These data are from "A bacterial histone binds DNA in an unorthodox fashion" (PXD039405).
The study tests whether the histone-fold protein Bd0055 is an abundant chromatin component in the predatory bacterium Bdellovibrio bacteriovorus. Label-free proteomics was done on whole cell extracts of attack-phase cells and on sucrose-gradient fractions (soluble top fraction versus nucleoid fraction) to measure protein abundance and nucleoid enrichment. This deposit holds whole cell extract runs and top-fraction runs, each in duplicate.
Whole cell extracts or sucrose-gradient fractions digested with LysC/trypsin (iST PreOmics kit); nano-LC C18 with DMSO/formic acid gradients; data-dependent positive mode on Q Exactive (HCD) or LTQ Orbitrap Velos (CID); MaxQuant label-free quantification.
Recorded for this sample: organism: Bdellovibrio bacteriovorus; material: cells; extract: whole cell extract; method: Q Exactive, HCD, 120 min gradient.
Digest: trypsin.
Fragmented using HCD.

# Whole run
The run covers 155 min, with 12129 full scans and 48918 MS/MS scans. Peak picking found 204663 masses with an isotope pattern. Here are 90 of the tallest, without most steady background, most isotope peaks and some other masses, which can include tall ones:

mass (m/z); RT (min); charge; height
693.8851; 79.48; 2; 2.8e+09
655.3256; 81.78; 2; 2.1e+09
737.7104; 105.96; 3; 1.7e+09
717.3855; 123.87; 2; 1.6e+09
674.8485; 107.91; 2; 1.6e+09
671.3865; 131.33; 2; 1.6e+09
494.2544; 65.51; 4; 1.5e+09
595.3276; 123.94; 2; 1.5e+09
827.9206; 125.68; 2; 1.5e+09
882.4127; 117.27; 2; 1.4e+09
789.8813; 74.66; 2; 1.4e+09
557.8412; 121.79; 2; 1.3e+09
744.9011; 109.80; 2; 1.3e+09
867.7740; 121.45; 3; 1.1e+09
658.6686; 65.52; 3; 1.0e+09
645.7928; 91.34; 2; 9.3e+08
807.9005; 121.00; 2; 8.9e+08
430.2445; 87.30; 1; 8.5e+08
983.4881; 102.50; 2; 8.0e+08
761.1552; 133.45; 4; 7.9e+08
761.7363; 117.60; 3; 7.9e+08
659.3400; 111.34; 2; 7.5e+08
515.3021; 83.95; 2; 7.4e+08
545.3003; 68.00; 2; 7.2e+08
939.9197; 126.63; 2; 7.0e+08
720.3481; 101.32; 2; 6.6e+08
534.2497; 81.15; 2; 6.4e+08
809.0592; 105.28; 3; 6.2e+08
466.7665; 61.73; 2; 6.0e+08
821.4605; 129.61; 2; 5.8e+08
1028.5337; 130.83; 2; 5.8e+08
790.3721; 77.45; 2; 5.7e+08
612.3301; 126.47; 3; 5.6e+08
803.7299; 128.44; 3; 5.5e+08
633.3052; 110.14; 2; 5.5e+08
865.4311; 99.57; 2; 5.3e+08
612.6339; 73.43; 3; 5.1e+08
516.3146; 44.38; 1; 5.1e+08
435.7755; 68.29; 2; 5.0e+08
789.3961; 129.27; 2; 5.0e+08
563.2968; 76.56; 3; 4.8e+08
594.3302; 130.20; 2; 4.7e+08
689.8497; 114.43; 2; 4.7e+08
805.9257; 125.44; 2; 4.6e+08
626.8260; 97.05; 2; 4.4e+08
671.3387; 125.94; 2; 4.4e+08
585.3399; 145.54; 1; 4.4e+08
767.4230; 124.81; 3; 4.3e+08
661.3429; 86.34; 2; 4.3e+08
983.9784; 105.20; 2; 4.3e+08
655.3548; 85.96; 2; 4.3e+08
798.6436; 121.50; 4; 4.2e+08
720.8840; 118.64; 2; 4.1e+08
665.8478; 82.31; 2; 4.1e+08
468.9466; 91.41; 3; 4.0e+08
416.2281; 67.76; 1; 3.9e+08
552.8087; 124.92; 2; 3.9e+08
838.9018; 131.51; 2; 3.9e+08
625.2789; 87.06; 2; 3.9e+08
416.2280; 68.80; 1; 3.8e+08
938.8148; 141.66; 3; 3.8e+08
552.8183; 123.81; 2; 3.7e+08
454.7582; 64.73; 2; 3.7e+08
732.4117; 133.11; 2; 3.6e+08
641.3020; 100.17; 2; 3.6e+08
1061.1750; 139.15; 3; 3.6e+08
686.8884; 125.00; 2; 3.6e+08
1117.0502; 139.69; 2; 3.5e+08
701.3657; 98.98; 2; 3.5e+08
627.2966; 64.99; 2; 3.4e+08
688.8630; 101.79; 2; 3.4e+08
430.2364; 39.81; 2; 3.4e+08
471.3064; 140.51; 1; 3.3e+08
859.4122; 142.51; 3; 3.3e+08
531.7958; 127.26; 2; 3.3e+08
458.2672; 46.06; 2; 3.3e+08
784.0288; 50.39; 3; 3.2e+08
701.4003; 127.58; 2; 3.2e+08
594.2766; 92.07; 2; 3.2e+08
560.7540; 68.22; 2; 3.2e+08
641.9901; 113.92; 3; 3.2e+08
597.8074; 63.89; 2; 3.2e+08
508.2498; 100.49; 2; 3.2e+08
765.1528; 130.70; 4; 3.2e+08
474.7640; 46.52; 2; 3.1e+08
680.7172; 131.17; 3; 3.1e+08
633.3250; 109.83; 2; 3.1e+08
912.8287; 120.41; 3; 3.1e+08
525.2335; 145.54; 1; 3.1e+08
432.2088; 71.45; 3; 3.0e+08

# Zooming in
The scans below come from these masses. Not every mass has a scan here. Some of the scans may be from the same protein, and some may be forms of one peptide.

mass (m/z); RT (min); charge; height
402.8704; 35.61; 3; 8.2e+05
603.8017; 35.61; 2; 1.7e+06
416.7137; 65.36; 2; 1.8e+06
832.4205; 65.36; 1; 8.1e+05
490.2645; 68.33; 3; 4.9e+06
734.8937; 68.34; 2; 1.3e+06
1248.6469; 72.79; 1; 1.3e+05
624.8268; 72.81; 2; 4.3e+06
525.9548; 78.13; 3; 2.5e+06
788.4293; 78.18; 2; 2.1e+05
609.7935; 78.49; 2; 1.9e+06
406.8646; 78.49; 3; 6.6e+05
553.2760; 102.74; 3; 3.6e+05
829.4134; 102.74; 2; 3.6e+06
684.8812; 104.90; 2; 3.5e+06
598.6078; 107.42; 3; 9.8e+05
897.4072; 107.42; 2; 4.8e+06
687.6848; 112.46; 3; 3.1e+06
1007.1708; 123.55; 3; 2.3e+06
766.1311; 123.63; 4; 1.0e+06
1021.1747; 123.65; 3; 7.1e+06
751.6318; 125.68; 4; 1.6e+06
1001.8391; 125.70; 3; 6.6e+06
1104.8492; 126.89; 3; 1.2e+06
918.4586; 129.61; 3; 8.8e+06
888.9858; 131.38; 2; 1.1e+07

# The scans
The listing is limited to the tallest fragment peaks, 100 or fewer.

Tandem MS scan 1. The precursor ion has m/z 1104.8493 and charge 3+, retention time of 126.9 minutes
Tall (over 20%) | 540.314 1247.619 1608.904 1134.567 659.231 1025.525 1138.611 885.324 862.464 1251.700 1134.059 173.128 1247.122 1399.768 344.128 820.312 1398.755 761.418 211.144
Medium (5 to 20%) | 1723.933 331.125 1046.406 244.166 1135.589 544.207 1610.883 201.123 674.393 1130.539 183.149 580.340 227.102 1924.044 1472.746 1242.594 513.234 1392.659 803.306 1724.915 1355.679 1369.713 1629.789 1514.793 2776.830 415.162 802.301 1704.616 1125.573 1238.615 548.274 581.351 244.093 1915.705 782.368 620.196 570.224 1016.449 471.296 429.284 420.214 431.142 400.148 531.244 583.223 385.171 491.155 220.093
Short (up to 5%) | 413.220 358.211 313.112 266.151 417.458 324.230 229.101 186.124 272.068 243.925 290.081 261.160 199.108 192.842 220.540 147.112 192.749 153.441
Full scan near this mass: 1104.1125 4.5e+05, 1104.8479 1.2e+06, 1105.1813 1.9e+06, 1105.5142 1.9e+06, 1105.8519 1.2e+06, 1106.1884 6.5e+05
Matched peaks:
- 147.112: y1
- 173.128: a2
- 183.149: int(PL-28)
- 186.124: int(GK)
- 199.108: int(EP-28)
- 201.123: b2
- 211.144: int(PL)
- 227.102: int(EP)
- 229.101: int(PM)
- 244.093: int(DQ)
- 244.166: y2
- 261.160: int(LF)
- 272.068: int(C[Carbamidomethyl]E-18)
- 290.081: int(C[Carbamidomethyl]E)
- 313.112: int(SDQ-18)
- 331.125: int(SDQ)
- 344.128: int(PMD)
- 358.211: int(PLF)
- 385.171: b4-18
- 415.162: int(PMDA)
- 429.284: y4
- 431.142: int(DAED)
- 471.296: int(PLFI)
- 491.155: int(SDQC[Carbamidomethyl])
- 513.234: b5-18
- 531.244: b5
- 544.207: int(PMDAE)
- 570.224: int(PEPMD)
- 659.231: int(PMDAED)
- 674.393: y7
- 761.418: y8
- 802.301: b7-18
- 820.312: b7
- 862.464: y9
- 1025.525: y10
- 1046.406: b9
- 1125.573: y21-17^2+
- 1134.059: y21^2+
- 1134.567: y21^2+ isotope
- 1138.611: y11
- 1238.615: y23-17^2+
- 1247.122: y23^2+
- 1247.619: y23^2+ isotope
- 1251.700: y12
- 1398.755: y13
- 1399.768: y13 isotope
- 1608.904: y15
- 1704.616: b15
- 1723.933: y16
- 1924.044: y18
Interpretation: TVSDQC[Carbamidomethyl]EPEPMDAEDPLFILYTSGSTGKPK
Estimated probability: 99%
Protein: Acetyl-coenzyme A synthetase (acsA, Q6MNF1)

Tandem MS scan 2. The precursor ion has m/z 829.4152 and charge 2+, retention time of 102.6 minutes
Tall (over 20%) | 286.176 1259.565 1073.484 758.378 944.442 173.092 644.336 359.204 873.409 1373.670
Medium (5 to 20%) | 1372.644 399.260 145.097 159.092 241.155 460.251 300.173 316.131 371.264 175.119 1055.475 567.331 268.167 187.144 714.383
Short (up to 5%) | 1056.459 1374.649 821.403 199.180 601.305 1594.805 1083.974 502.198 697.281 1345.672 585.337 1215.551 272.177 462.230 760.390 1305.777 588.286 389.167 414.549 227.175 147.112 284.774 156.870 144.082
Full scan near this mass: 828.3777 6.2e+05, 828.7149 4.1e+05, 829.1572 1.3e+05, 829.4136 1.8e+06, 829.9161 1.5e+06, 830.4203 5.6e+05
Matched peaks:
- 145.097: a2
- 159.092: imm. W
- 173.092: b2
- 175.119: y1
- 199.180: int(LL-28)
- 227.175: int(LL)
- 268.167: b3-18
- 272.177: int(LW-28)
- 286.176: b3
- 300.173: int(LW)
- 316.131: int(WE)
- 359.204: y3
- 371.264: a4
- 399.260: b4
- 460.251: y4
- 567.331: b5-18
- 585.337: b5
- 644.336: y6
- 714.383: b6
- 758.378: y7
- 873.409: y8
- 944.442: y9
- 1055.475: y10-18
- 1056.459: y10-17
- 1073.484: y10
- 1259.565: y11
- 1372.644: y12
Interpretation: TALLWEADNPSTPSR
Estimated probability: 99%
Protein: Acetyl-coenzyme A synthetase (acsA, Q6MNF1)

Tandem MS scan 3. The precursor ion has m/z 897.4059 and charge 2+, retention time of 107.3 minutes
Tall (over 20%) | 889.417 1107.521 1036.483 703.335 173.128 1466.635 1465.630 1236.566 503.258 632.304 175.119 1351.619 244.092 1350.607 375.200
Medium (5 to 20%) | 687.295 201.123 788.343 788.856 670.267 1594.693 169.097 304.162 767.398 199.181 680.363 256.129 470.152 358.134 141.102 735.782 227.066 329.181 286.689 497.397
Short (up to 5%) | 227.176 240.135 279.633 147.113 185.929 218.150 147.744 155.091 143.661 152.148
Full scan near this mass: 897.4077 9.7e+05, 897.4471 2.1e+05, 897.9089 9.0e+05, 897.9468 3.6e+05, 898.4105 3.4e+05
Matched peaks:
- 173.128: a2
- 175.119: y1
- 201.123: b2
- 244.092: int(QD)
- 304.162: y2
- 329.181: b3
- 358.134: int(QDN)
- 375.200: y3
- 503.258: y4
- 632.304: y5
- 670.267: b6-17
- 687.295: b6
- 703.335: y6
- 788.343: y13-18^2+
- 889.417: y7
- 1036.483: y8
- 1107.521: y9
- 1236.566: y10
- 1350.607: y11
- 1351.619: y11 isotope
- 1465.630: y12
- 1466.635: y12 isotope
Interpretation: SIQDNEAFWAEQAER
Estimated probability: 99%
Protein: Acetyl-coenzyme A synthetase (acsA, Q6MNF1)

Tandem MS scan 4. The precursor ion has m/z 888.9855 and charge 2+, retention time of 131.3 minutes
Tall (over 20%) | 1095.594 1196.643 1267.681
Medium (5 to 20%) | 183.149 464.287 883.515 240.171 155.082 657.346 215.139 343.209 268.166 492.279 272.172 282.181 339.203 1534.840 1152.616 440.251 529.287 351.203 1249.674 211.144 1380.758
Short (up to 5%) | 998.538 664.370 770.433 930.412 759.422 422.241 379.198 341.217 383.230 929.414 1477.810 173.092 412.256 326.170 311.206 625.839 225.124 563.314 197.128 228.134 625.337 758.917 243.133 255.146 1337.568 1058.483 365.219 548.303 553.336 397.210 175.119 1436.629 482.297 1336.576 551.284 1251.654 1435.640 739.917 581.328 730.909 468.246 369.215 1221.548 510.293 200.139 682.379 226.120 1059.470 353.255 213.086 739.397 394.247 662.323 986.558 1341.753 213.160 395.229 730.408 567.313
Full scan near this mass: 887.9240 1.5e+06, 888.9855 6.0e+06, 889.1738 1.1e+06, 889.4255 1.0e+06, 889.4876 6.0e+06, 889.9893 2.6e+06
Matched peaks:
- 155.082: int(GP)
- 173.092: int(AT)
- 175.119: y1
- 183.149: int(PI-28)
- 211.144: int(PI)
- 213.086: int(PD)
- 215.139: a2
- 225.124: b2-18
- 243.133: b2
- 255.146: y2-17
- 268.166: int(IGP)
- 272.172: y2
- 282.181: int(PIA)
- 326.170: int(PDL)
- 339.203: int(GPIA)
- 343.209: y3
- 369.215: a4
- 379.198: b4-18
- 383.230: int(PIAT)
- 397.210: b4
- 482.297: a5
- 492.279: b5-18
- 510.293: b5
- 529.287: y4
- 548.303: y9^2+
- 553.336: a6
- 563.314: b6-18
- 567.313: int(PDLIQ)
- 581.328: b6
- 625.337: y11-18^2+
- 625.839: y11-18^2+ isotope
- 657.346: y5
- 664.370: b7-18
- 682.379: b7
- 730.408: y13-18^2+
- 758.917: y14-18^2+
- 759.422: y14-18^2+ isotope
- 770.433: y6
- 883.515: y7
- 998.538: y8
- 1095.594: y9
- 1196.643: y10
- 1249.674: y11-18
- 1267.681: y11
- 1380.758: y12
- 1477.810: y13
- 1534.840: y14
Interpretation: EIGPIATPDLIQWAPR
Estimated probability: 99%
Protein: Acetyl-coenzyme A synthetase (acsA, Q6MNF1)

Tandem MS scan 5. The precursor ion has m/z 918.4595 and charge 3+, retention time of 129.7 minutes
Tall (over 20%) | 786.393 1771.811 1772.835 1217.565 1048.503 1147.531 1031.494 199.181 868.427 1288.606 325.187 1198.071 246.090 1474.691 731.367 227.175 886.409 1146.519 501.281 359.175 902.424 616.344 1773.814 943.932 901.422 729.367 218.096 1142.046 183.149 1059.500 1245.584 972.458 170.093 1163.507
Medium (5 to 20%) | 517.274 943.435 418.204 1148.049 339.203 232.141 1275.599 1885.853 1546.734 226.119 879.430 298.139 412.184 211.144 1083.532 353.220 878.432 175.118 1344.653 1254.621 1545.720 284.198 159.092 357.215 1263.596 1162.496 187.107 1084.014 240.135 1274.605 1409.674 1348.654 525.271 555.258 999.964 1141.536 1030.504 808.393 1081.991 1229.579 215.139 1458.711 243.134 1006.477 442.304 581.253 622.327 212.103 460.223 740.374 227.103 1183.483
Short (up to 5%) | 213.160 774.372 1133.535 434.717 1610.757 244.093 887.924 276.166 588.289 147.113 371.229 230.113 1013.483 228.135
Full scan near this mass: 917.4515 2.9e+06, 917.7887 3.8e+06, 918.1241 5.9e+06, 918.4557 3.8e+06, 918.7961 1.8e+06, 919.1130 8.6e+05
Matched peaks:
- 159.092: imm. W
- 175.118: y1
- 199.181: a2
- 227.175: b2
- 232.141: y2
- 244.093: int(GEG)
- 284.198: b3
- 298.139: int(PEA)
- 325.187: int(PIN)
- 353.220: b4-18
- 357.215: int(LGSV)
- 371.229: b4
- 412.184: int(NPEA)
- 418.204: y4
- 434.717: y8^2+
- 517.274: y5
- 555.258: int(PEAWA)
- 616.344: y6
- 731.367: y7
- 868.427: y8
- 886.409: y15^2+
- 943.435: y16^2+
- 943.932: y16^2+ isotope
- 999.964: y17^2+
- 1013.483: y9-18
- 1031.494: y9
- 1048.503: y18^2+
- 1059.500: b19-18^2+
- 1141.536: y20^2+
- 1142.046: y20^2+ isotope
- 1217.565: y10
- 1288.606: y11
- 1474.691: y12
- 1545.720: y13
- 1546.734: y13 isotope
- 1771.811: y15
- 1885.853: y16
Interpretation: LLGSVGEPINPEAWAWYHDVVGEGR via the M+2 peak
Estimated probability: 99%
Protein: Acetyl-coenzyme A synthetase (acsA, Q6MNF1)

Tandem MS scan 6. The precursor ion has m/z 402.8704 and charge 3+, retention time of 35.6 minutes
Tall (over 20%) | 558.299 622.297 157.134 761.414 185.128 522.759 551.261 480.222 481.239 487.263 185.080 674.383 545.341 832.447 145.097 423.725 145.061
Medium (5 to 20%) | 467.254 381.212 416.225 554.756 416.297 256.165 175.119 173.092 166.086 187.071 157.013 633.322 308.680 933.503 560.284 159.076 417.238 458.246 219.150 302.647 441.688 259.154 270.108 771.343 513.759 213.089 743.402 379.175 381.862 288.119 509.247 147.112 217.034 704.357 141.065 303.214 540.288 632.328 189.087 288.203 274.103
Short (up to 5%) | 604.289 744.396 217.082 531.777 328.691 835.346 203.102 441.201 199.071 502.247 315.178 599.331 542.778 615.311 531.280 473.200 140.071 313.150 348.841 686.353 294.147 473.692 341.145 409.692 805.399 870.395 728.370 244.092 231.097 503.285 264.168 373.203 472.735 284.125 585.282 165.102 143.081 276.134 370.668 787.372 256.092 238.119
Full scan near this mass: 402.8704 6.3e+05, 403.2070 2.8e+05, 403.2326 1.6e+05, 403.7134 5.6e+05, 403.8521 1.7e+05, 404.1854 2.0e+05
Matched peaks:
- 145.061: b2
- 147.112: y1
- 256.092: b3-18
- 264.168: y4-18^2+
- 270.108: int(GET-18)
- 274.103: b3
- 288.119: int(GET)
- 303.214: y2
- 328.691: y5-18^2+
- 381.212: y6^2+
- 416.297: y3
- 458.246: y8-18^2+
- 467.254: y8^2+
- 531.777: y9^2+
- 545.341: y4
- 560.284: y10^2+
- 674.383: y5
- 743.402: y6-18
- 744.396: y6-17
- 761.414: y6
- 832.447: y7
- 933.503: y8
Interpretation: SGETASEELRK
Estimated probability: 99%
Protein: Acetyl-coenzyme A synthetase (acsA, Q6MNF1)
Probable second peptide in the scan: ALAATGM[Oxidation]R, 2+, precursor 403.71. Ions: y1 175.119, b2 185.128, b3 256.165, y3 379.175, y4 480.222, y5 551.261, y6 622.297

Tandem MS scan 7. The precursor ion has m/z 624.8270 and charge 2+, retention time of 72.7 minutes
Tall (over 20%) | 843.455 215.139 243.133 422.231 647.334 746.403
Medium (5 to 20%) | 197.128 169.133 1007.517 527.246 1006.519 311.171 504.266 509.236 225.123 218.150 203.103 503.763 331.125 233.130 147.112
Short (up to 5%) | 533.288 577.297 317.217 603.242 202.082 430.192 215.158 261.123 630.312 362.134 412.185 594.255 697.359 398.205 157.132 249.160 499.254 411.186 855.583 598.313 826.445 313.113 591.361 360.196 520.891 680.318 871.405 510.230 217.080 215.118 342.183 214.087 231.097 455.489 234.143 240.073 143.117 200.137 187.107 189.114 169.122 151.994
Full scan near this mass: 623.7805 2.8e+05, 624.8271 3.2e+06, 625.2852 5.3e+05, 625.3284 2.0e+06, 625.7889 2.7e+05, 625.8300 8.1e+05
Matched peaks:
- 147.112: y1
- 169.133: int(PV-28)
- 197.128: int(PV)
- 200.137: y2-18
- 202.082: int(NS)
- 215.139: a2
- 217.080: int(SE)
- 218.150: y2
- 225.123: b2-18
- 233.130: int(YP-28)
- 243.133: b2
- 261.123: int(YP)
- 311.171: int(PVN)
- 313.113: int(NSE-18)
- 317.217: y3
- 331.125: int(NSE)
- 398.205: int(PVNS)
- 422.231: y8^2+
- 430.192: int(VNSE)
- 503.763: y9^2+
- 527.246: int(PVNSE)
- 533.288: y5
- 630.312: y6-17
- 647.334: y6
- 746.403: y7
- 843.455: y8
- 1006.519: y9
- 1007.517: y9 isotope
Interpretation: ELYPVNSEVAK
Estimated probability: 99%
Protein: Acetyl-coenzyme A synthetase (acsA, Q6MNF1)

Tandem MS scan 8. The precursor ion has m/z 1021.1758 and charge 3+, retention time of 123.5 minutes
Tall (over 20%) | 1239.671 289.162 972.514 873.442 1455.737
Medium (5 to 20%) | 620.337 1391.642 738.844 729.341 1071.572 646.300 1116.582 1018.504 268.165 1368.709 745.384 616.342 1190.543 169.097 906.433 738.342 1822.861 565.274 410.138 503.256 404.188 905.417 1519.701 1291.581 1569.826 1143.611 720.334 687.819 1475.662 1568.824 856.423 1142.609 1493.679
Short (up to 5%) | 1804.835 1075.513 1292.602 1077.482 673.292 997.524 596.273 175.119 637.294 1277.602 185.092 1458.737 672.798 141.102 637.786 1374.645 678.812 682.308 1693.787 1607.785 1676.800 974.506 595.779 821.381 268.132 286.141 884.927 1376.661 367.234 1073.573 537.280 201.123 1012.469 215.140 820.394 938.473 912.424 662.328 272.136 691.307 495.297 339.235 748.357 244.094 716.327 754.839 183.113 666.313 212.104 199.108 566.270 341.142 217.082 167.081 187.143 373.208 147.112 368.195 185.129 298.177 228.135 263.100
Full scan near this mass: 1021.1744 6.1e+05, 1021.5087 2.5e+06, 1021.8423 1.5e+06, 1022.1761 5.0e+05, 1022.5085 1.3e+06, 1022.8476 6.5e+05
Matched peaks:
- 141.102: int(PA-28)
- 169.097: int(PA)
- 175.119: y1
- 183.113: int(LS-18)
- 185.129: b2
- 187.143: int(TL-28)
- 201.123: int(LS)
- 215.140: int(TL)
- 217.082: int(DT)
- 228.135: int(VQ)
- 244.094: int(EN)
- 268.165: int(PAV)
- 272.136: y2-17
- 286.141: int(LGD)
- 289.162: y2
- 341.142: int(PDQ)
- 367.234: int(PAVV)
- 404.188: y3
- 503.256: y4
- 537.280: a5
- 565.274: b5
- 595.779: b11^2+
- 616.342: y5
- 620.337: y11^2+
- 637.294: b12-18^2+
- 637.786: b12-17^2+
- 646.300: b12^2+
- 662.328: b6
- 687.819: b13-18^2+
- 738.342: b14-18^2+
- 738.844: b14-17^2+
- 745.384: y6
- 856.423: y7-17
- 873.442: y7
- 905.417: b8
- 972.514: y8
- 1018.504: b9
- 1071.572: y9
- 1075.513: b10
- 1142.609: y10
- 1143.611: y10 isotope
- 1190.543: b11
- 1239.671: y11
- 1291.581: b12
- 1368.709: y12
- 1374.645: b13-18
- 1455.737: y13
- 1475.662: b14-18
- 1493.679: b14
- 1568.824: y14
- 1569.826: y14 isotope
- 1676.800: b16-17
- 1693.787: b16
- 1804.835: b17-18
- 1822.861: b17
Interpretation: IAENHPDQLGDTTTLSEPAVVQELVDNR
Estimated probability: 99%
Protein: Acetyl-coenzyme A synthetase (acsA, Q6MNF1)

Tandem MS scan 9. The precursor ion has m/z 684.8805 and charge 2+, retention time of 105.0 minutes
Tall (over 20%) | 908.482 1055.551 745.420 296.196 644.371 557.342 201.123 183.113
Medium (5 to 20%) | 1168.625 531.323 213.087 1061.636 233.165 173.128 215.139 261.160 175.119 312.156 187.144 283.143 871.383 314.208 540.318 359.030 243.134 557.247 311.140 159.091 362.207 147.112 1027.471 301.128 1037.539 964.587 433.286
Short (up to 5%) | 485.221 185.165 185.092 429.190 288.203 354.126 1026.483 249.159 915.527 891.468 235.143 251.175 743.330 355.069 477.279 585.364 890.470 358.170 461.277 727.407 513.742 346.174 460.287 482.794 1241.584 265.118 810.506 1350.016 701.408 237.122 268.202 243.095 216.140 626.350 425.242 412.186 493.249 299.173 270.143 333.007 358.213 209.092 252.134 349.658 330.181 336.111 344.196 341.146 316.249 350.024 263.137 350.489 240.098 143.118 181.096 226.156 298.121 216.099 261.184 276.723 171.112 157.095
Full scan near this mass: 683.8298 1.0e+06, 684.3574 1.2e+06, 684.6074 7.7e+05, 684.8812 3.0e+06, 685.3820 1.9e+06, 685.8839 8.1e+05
Matched peaks:
- 157.095: int(SP-28)
- 173.128: a2
- 175.119: y1
- 183.113: b2-18
- 185.092: int(SP)
- 187.144: int(TI-28)
- 201.123: b2
- 215.139: int(TI)
- 216.140: int(TI) isotope
- 233.165: int(IF-28)
- 237.122: int(YT-28)
- 252.134: int(PTA-18)
- 261.160: int(IF)
- 265.118: int(YT)
- 270.143: int(PTA)
- 283.143: int(FY-28)
- 288.203: y2
- 296.196: b3-18
- 311.140: int(FY)
- 314.208: b3
- 344.196: int(TIF-18)
- 362.207: int(TIF)
- 412.186: int(FYT)
- 460.287: y4
- 461.277: b4
- 540.318: y5-17
- 557.342: y5
- 644.371: y6
- 727.407: y7-18
- 745.420: y7
- 890.470: y8-18
- 891.468: b8-18
- 908.482: y8
- 1037.539: y9-18
- 1055.551: y9
- 1168.625: y10
Interpretation: VTIFYTSPTAIR
Estimated probability: 99%
Protein: Acetyl-coenzyme A synthetase (acsA, Q6MNF1)
Probable second peptide in the scan: YHQQWQPDVLYVDPPGPKPEVLK, 4+, precursor 684.11. Ions: y1 147.112, b2 301.128, b3 429.190, b4 557.247, y5 585.364, b5 743.330, y7 810.506, b6 871.383, y9 964.587, y10 1061.636

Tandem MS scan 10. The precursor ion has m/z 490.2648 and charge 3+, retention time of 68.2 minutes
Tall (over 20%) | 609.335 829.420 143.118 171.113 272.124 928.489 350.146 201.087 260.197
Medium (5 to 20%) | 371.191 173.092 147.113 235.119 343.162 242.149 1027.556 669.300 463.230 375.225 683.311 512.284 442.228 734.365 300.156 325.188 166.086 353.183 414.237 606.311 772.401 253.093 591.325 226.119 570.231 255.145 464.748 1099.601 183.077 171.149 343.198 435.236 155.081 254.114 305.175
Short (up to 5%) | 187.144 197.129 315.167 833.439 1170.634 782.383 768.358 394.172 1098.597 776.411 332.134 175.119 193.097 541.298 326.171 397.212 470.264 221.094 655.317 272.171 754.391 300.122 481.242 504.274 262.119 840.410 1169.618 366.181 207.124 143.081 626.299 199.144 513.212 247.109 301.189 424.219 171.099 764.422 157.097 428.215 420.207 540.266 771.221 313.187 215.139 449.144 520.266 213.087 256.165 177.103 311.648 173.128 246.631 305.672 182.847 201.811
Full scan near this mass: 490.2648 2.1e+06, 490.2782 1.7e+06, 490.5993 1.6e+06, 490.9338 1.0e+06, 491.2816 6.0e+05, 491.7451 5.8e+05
Matched peaks:
- 143.081: int(AA)
- 143.118: a2
- 147.113: y1
- 157.097: int(VG)
- 171.113: b2
- 171.149: int(VV-28)
- 173.092: int(AE-28)
- 183.077: int(AE-18)
- 193.097: int(GY-28)
- 199.144: int(VV)
- 201.087: int(AE)
- 207.124: int(PH-28)
- 221.094: int(GY)
- 235.119: int(PH)
- 242.149: int(AAV)
- 253.093: int(HD)
- 254.114: int(AEA-18)
- 256.165: int(VVG)
- 260.197: y2
- 272.124: int(AEA)
- 300.156: b3
- 305.175: y5^2+
- 343.162: int(AEAA)
- 343.198: a4
- 350.146: int(PHD)
- 353.183: b4-18
- 371.191: b4
- 375.225: y3
- 414.237: a5
- 424.219: b5-18
- 442.228: b5
- 463.230: int(PHDI)
- 464.748: y8^2+
- 512.284: y4
- 513.212: int(YPHD)
- 541.298: b6
- 591.325: y5-18
- 609.335: y5
- 754.391: y6-18
- 772.401: y6
- 829.420: y7
- 928.489: y8
- 1027.556: y9
- 1098.597: y10
Interpretation: VAEAAVVGYPHDIK
Estimated probability: 99%
Protein: Acetyl-coenzyme A synthetase (acsA, Q6MNF1)

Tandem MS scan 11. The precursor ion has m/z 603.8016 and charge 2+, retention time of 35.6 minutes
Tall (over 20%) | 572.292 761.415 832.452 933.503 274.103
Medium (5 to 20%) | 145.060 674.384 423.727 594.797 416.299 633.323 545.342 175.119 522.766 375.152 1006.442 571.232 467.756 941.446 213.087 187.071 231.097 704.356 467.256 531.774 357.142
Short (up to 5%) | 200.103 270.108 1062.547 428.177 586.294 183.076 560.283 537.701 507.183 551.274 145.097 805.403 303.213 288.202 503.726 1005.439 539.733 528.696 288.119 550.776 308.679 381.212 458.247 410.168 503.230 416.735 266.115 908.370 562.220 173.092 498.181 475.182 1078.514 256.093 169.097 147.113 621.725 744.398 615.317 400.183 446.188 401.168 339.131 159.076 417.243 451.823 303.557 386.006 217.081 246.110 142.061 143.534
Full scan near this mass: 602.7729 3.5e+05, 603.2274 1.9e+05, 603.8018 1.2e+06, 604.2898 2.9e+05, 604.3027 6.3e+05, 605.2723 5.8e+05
The same neutral mass as scan 6, at another charge and at about the same time. Recurring here: that scan's y5, y6, y6^2+, y7, y8, y8^2+, y9^2+ and y10^2+.
Matched peaks:
- 145.060: b2
- 145.097: int(TA-28)
- 147.113: y1
- 159.076: int(AS)
- 173.092: int(TA)
- 187.071: int(GE)
- 213.087: int(ET-18)
- 217.081: int(SE)
- 231.097: int(ET)
- 246.110: a3
- 256.093: b3-18
- 270.108: int(GET-18)
- 274.103: b3
- 288.119: int(GET)
- 303.213: y2
- 357.142: b4-18
- 375.152: b4
- 381.212: y6^2+
- 416.299: y3
- 416.735: y7^2+
- 428.177: b5-18
- 446.188: b5
- 458.247: y8-18^2+
- 467.256: y8^2+
- 522.766: y9-18^2+
- 531.774: y9^2+
- 545.342: y4
- 551.274: y10-18^2+
- 560.283: y10^2+
- 594.797: precursor-18^2+
- 674.384: y5
- 744.398: y6-17
- 761.415: y6
- 832.452: y7
- 933.503: y8
- 1062.547: y9
Interpretation: SGETASEELRK
Estimated probability: 99%
Protein: Acetyl-coenzyme A synthetase (acsA, Q6MNF1)

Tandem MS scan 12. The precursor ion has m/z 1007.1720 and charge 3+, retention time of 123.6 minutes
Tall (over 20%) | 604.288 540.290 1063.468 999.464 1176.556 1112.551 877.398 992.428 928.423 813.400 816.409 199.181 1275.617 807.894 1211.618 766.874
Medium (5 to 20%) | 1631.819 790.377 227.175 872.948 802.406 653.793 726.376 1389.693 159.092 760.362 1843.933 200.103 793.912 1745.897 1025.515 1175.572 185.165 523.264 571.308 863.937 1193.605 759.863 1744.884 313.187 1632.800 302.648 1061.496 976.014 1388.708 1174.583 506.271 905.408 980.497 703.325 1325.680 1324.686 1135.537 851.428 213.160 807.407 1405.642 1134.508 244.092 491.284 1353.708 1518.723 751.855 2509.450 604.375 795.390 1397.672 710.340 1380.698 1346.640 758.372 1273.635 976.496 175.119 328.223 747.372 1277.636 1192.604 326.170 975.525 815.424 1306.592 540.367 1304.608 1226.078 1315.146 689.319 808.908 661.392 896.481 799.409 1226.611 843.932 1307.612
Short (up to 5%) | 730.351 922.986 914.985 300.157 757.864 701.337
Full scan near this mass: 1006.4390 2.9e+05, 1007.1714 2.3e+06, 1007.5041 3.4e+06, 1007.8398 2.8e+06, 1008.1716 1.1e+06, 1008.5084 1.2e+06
Matched peaks:
- 159.092: imm. W
- 175.119: y1
- 185.165: int(VL-28)
- 199.181: a2
- 213.160: int(VL)
- 227.175: b2
- 244.092: int(NE)
- 300.157: int(IAD)
- 302.648: y5^2+
- 328.223: b3
- 540.290: y5-64
- 571.308: b5
- 604.288: y5
- 757.864: b15-18^2+
- 758.372: b15-18^2+ isotope
- 766.874: b15^2+
- 790.377: y6
- 807.407: b16-18^2+
- 807.894: b16-17^2+
- 813.400: y7-64
- 816.409: b16^2+
- 863.937: b17-18^2+
- 872.948: b17^2+
- 877.398: y7
- 928.423: y8-64
- 980.497: b9-18
- 992.428: y8
- 999.464: y9-64
- 1063.468: y9
- 1112.551: y10-64
- 1174.583: b11-18
- 1175.572: b11-17
- 1176.556: y10
- 1192.604: b11
- 1193.605: b11 isotope
- 1211.618: y11-64
- 1275.617: y11
- 1346.640: y25^2+
- 1388.708: y12
- 1631.819: b16
- 1744.884: b17
- 1745.897: b17 isotope
- 1843.933: b18
Interpretation: LLTNEGQEIHGPGEGVLVIADSWPGQM[Oxidation]R
Estimated probability: 99%
Protein: Acetyl-coenzyme A synthetase (acsA, Q6MNF1)

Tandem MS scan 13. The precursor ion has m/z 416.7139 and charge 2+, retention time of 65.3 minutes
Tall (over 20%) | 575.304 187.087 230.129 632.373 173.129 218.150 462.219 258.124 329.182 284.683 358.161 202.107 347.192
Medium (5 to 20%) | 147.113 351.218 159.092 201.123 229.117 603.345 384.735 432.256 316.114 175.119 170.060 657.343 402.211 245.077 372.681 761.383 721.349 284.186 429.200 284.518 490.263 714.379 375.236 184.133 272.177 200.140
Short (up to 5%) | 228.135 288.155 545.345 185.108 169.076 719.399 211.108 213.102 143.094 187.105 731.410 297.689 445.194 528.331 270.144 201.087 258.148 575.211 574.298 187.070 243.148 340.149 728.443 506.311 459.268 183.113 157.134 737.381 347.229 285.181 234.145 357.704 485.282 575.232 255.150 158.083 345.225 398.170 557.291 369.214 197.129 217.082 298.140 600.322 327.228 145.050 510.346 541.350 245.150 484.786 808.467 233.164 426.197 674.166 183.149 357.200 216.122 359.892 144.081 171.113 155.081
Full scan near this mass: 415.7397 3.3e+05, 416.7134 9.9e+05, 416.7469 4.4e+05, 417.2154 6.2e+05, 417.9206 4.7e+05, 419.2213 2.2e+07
Matched peaks:
- 147.113: y1
- 159.092: imm. W
- 200.140: y2-18
- 201.087: int(EA)
- 201.123: y2-17
- 217.082: int(DE-28)
- 218.150: y2
- 229.117: int(ID)
- 230.129: a2
- 245.077: int(DE)
- 258.124: b2
- 288.155: y5^2+
- 316.114: int(DEA)
- 329.182: y3-18
- 340.149: int(IDE-18)
- 347.192: y3
- 358.161: int(IDE)
- 372.681: y6-17^2+
- 429.200: int(IDEA)
- 445.194: y4-17
- 462.219: y4
- 557.291: y5-18
- 575.304: y5
- 761.383: y6
Interpretation: AWIDEAK
Estimated probability: 99%
Protein: Acetyl-coenzyme A synthetase (acsA, Q6MNF1)
Probable second peptide in the scan: VQLDSLR, 2+, precursor 415.74. Ions: y1 175.119, b2 228.135, y3 375.236, y4 490.263, y5 603.345, y6 731.410

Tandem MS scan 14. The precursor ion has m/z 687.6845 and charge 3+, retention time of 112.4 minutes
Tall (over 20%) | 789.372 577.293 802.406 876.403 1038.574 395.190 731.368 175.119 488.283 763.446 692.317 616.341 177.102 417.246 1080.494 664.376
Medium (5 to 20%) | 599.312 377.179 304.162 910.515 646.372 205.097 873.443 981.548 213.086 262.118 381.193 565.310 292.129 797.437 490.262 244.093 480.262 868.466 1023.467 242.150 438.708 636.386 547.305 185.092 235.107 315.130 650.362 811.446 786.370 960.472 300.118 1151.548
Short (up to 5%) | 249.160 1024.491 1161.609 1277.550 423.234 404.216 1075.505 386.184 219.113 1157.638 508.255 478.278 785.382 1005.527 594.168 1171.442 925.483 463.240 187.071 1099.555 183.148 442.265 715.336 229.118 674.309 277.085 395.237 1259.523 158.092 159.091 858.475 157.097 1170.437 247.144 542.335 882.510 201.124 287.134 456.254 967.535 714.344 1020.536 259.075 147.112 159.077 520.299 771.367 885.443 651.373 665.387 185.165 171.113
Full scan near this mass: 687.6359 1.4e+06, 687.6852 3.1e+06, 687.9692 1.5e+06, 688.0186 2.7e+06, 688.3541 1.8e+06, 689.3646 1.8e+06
Matched peaks:
- 157.097: int(SP-28)
- 158.092: y1-17
- 171.113: b2
- 175.119: y1
- 185.092: int(SP)
- 201.124: int(SI)
- 213.086: int(PD)
- 219.113: int(FA)
- 235.107: int(FS)
- 242.150: b3
- 247.144: int(VF)
- 292.129: int(GFS)
- 300.118: int(SPD)
- 377.179: y3
- 386.184: y7-18^2+
- 395.190: y7^2+
- 423.234: int(VHSV)
- 438.708: y8^2+
- 478.278: b5
- 490.262: y4
- 547.305: b6-18
- 565.310: b6
- 577.293: y5
- 636.386: a7
- 646.372: b7-18
- 664.376: b7
- 674.309: y6-18
- 692.317: y6
- 763.446: b8
- 771.367: y7-18
- 789.372: y7
- 876.403: y8
- 910.515: b9
- 981.548: b10
- 1023.467: y9
- 1038.574: b11
- 1080.494: y10
Interpretation: IGAVHSVVFAGFSPDSISDR
Estimated probability: 99%
Protein: Acetyl-coenzyme A synthetase (acsA, Q6MNF1)
Probable second peptide in the scan: GFGFVEM[Oxidation]SDDSAADQAIER, 3+, precursor 687.63. Ions: b2 205.097, b3 262.118, y2 304.162, y3 417.246, y4 488.283, b5 508.255, y5 616.341, y6 731.368, y7 802.406, y8 873.443, y9 960.472, y10 1075.505

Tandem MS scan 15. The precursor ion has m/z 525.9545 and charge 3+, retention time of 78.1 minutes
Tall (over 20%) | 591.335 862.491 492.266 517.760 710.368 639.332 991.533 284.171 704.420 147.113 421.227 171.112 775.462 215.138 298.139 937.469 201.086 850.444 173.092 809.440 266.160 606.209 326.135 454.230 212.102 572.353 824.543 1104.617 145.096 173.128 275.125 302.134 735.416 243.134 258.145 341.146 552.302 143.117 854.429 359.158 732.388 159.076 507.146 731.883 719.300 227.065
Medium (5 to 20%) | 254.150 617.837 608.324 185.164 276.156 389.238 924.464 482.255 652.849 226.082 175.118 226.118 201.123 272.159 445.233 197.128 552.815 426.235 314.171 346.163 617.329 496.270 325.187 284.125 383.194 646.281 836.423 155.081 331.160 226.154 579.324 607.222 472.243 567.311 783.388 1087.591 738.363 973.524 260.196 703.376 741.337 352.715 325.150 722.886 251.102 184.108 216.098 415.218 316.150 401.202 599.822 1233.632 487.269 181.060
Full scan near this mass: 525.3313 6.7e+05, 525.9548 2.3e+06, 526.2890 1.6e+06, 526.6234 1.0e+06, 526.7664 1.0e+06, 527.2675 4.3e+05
Matched peaks:
- 143.117: a2
- 145.096: int(TA-28)
- 147.113: y1
- 155.081: int(TA-18)
- 159.076: int(GT)
- 171.112: b2
- 173.092: int(TA)
- 201.086: int(AE)
- 215.138: int(EI-28)
- 243.134: int(EI)
- 254.150: b3-18
- 266.160: y2-18
- 272.159: b3
- 275.125: int(HH)
- 284.125: int(TAE-18)
- 284.171: y2
- 302.134: int(TAE)
- 314.171: int(AEI)
- 325.187: b4-18
- 346.163: int(AHH)
- 352.715: y6^2+
- 359.158: int(GTAE)
- 401.202: int(IESA)
- 415.218: int(TAEI)
- 421.227: y3
- 445.233: int(VAHH)
- 454.230: b5-18
- 472.243: b5
- 487.269: y9-18^2+
- 492.266: y4
- 496.270: y9^2+
- 552.815: y10^2+
- 567.311: b6-18
- 591.335: y5
- 608.324: y11-18^2+
- 617.329: y11^2+
- 652.849: y12^2+
- 703.376: y13^2+
- 704.420: y6
- 722.886: y14-18^2+
- 731.883: y14^2+
- 732.388: y14^2+ isotope
- 775.462: y7
- 783.388: b8-18
- 854.429: b9-18
- 862.491: y8
- 973.524: y9-18
- 991.533: y9
- 1087.591: y10-17
- 1104.617: y10
Interpretation: LGTAEIESALVAHHK
Estimated probability: 99%
Protein: Acetyl-coenzyme A synthetase (acsA, Q6MNF1)

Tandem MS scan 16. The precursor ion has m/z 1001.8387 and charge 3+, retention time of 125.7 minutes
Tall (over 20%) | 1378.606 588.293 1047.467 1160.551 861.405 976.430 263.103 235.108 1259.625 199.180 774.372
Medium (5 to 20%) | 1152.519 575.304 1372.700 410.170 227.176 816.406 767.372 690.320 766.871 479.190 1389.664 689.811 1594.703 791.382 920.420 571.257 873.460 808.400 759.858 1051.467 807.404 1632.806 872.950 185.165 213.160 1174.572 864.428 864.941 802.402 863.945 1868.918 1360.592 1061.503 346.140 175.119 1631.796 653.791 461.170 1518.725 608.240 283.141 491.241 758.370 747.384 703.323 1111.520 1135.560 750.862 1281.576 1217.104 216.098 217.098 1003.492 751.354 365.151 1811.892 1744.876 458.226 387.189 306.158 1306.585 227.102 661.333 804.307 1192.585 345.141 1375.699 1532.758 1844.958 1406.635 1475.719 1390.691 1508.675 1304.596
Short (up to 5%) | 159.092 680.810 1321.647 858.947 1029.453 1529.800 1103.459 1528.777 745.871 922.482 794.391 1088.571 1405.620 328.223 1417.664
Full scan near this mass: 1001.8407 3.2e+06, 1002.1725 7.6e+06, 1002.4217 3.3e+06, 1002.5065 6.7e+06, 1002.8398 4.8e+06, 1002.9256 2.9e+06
Relative to scan 12, the neutral mass is about 16.00 Da lighter. Shared peaks include scan 12's b3, b11, b15^2+, b16, b16^2+, b17, b17^2+ and y1. Shifted by that mass: that scan's y5 to 588.293, y6 to 774.372, y7 to 861.405, y8 to 976.430, y9 to 1047.467.
Matched peaks:
- 159.092: imm. W
- 175.119: y1
- 185.165: int(VL-28)
- 199.180: a2
- 213.160: int(VL)
- 216.098: int(TN)
- 227.176: b2
- 283.141: int(PGQ)
- 306.158: y2
- 328.223: b3
- 345.141: int(TNE)
- 387.189: int(IADS)
- 458.226: int(LTNE)
- 491.241: y4
- 571.257: y5-17
- 588.293: y5
- 758.370: b15-17^2+
- 766.871: b15^2+
- 767.372: b15^2+ isotope
- 774.372: y6
- 807.404: b16-18^2+
- 816.406: b16^2+
- 861.405: y7
- 863.945: b17-18^2+
- 864.428: b17-17^2+
- 872.950: b17^2+
- 873.460: b17^2+ isotope
- 922.482: b18^2+
- 976.430: y8
- 1003.492: y19^2+
- 1029.453: y9-18
- 1047.467: y9
- 1135.560: b10
- 1160.551: y10
- 1174.572: b11-18
- 1192.585: b11
- 1217.104: y23^2+
- 1259.625: y11
- 1372.700: y12
- 1475.719: b14
- 1528.777: y14
- 1532.758: b15
- 1631.796: b16
- 1632.806: b16 isotope
- 1744.876: b17
- 1811.892: y17
- 1868.918: y18
Interpretation: LLTNEGQEIHGPGEGVLVIADSWPGQMR
Estimated probability: 99%
Protein: Acetyl-coenzyme A synthetase (acsA, Q6MNF1)
Probable second peptide in the scan: DFFSEPETMETDGLEEK, 2+, precursor 1002.43. Ions: b2 263.103, b3 410.170, y5 575.304, y7 791.382, y8 920.420, y9 1051.467, y12 1378.606

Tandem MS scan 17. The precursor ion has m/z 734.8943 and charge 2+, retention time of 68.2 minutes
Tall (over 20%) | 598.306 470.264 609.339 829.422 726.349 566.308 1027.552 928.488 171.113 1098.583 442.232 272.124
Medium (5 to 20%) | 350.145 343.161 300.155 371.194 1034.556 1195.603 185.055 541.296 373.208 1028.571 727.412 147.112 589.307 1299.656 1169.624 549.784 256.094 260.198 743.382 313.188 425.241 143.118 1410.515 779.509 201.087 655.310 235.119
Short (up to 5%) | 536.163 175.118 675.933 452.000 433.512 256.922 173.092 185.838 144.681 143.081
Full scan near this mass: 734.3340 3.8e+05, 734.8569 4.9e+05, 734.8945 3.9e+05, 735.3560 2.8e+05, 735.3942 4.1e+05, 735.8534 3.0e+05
Same neutral mass as scan 10, at another charge and at about the same time. Recurring here: scan 10's b6, y1, y2, y5, y7, y8, y9 and y10.
Matched peaks:
- 143.081: int(AA)
- 143.118: a2
- 147.112: y1
- 171.113: b2
- 173.092: int(AE-28)
- 201.087: int(AE)
- 235.119: int(PH)
- 260.198: y2
- 272.124: int(AEA)
- 300.155: b3
- 343.161: int(AEAA)
- 350.145: int(PHD)
- 371.194: b4
- 442.232: b5
- 541.296: b6
- 609.339: y5
- 829.422: y7
- 928.488: y8
- 1027.552: y9
- 1098.583: y10
- 1169.624: y11
Interpretation: VAEAAVVGYPHDIK
Estimated probability: 99%
Protein: Acetyl-coenzyme A synthetase (acsA, Q6MNF1)

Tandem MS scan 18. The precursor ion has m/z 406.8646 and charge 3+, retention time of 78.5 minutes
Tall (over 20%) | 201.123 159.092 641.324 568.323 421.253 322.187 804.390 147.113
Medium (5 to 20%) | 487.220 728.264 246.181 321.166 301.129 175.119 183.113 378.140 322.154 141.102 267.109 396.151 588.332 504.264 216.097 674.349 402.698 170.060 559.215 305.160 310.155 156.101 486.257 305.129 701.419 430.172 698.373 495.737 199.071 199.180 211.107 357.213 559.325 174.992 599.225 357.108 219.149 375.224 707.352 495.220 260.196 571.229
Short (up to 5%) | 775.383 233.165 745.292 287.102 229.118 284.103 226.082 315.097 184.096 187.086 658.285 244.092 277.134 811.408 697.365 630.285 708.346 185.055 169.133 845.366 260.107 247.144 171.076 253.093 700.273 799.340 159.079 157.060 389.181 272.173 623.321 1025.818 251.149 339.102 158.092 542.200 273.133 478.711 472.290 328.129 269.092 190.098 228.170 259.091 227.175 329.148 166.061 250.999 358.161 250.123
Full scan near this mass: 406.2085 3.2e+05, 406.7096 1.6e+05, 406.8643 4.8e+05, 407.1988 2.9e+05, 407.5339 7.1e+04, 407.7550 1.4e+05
Matched peaks:
- 147.113: y1
- 159.092: imm. W
- 201.123: a2
- 211.107: b2-18
- 228.170: y2-18
- 229.118: b2
- 246.181: y2
- 259.091: int(EE)
- 267.109: int(HE)
- 273.133: int(YH-28)
- 301.129: int(YH)
- 321.166: y5^2+
- 357.213: y3-18
- 358.161: b5^2+
- 375.224: y3
- 378.140: int(HEE-18)
- 396.151: int(HEE)
- 402.698: y6^2+
- 430.172: int(YHE)
- 486.257: y4-18
- 487.220: y7-17^2+
- 495.220: int(HEEV)
- 495.737: y7^2+
- 504.264: y4
- 559.215: int(YHEE)
- 623.321: y5-18
- 641.324: y5
- 804.390: y6
Interpretation: DLWYHEEVK
Estimated probability: 99%
Protein: Acetyl-coenzyme A synthetase (acsA, Q6MNF1)

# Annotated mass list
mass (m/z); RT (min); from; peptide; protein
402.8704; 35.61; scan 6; SGETASEELRK; acsA
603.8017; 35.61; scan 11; SGETASEELRK; acsA
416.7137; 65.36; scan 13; AWIDEAK; acsA
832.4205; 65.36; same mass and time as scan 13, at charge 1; AWIDEAK; acsA
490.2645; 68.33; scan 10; VAEAAVVGYPHDIK; acsA
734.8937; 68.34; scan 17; VAEAAVVGYPHDIK; acsA
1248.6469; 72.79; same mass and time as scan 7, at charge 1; ELYPVNSEVAK; acsA
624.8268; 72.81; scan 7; ELYPVNSEVAK; acsA
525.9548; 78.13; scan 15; LGTAEIESALVAHHK; acsA
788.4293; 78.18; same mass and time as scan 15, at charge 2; LGTAEIESALVAHHK; acsA
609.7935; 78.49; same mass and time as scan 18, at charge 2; DLWYHEEVK; acsA
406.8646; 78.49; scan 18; DLWYHEEVK; acsA
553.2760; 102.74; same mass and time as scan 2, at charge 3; TALLWEADNPSTPSR; acsA
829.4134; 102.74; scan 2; TALLWEADNPSTPSR; acsA
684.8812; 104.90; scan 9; VTIFYTSPTAIR; acsA
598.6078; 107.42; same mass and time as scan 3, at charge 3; SIQDNEAFWAEQAER; acsA
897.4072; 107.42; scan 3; SIQDNEAFWAEQAER; acsA
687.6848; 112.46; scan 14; IGAVHSVVFAGFSPDSISDR; acsA
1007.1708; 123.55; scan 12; LLTNEGQEIHGPGEGVLVIADSWPGQM[Oxidation]R; acsA
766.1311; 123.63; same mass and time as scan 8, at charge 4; IAENHPDQLGDTTTLSEPAVVQELVDNR; acsA
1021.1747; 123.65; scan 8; IAENHPDQLGDTTTLSEPAVVQELVDNR; acsA
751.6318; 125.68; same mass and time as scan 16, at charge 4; LLTNEGQEIHGPGEGVLVIADSWPGQMR; acsA
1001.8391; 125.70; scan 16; LLTNEGQEIHGPGEGVLVIADSWPGQMR; acsA
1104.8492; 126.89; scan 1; TVSDQC[Carbamidomethyl]EPEPMDAEDPLFILYTSGSTGKPK; acsA
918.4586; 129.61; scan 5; LLGSVGEPINPEAWAWYHDVVGEGR via the M+2 peak; acsA
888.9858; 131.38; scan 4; EIGPIATPDLIQWAPR; acsA

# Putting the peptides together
- Scans 1, 2, 3, 4, 5, 6, 7, 8, 9, 10, 11, 12, 13, 14, 15, 16, 17 and 18: 15 peptides of Acetyl-coenzyme A synthetase (acsA, Q6MNF1). These scans cover residues 4-14, 16-22, 30-44, 91-105, 154-173, 231-269, 348-359, 379-403, 445-472, 524-552, 564-574, 583-598 and 615-642 of its 645 residues.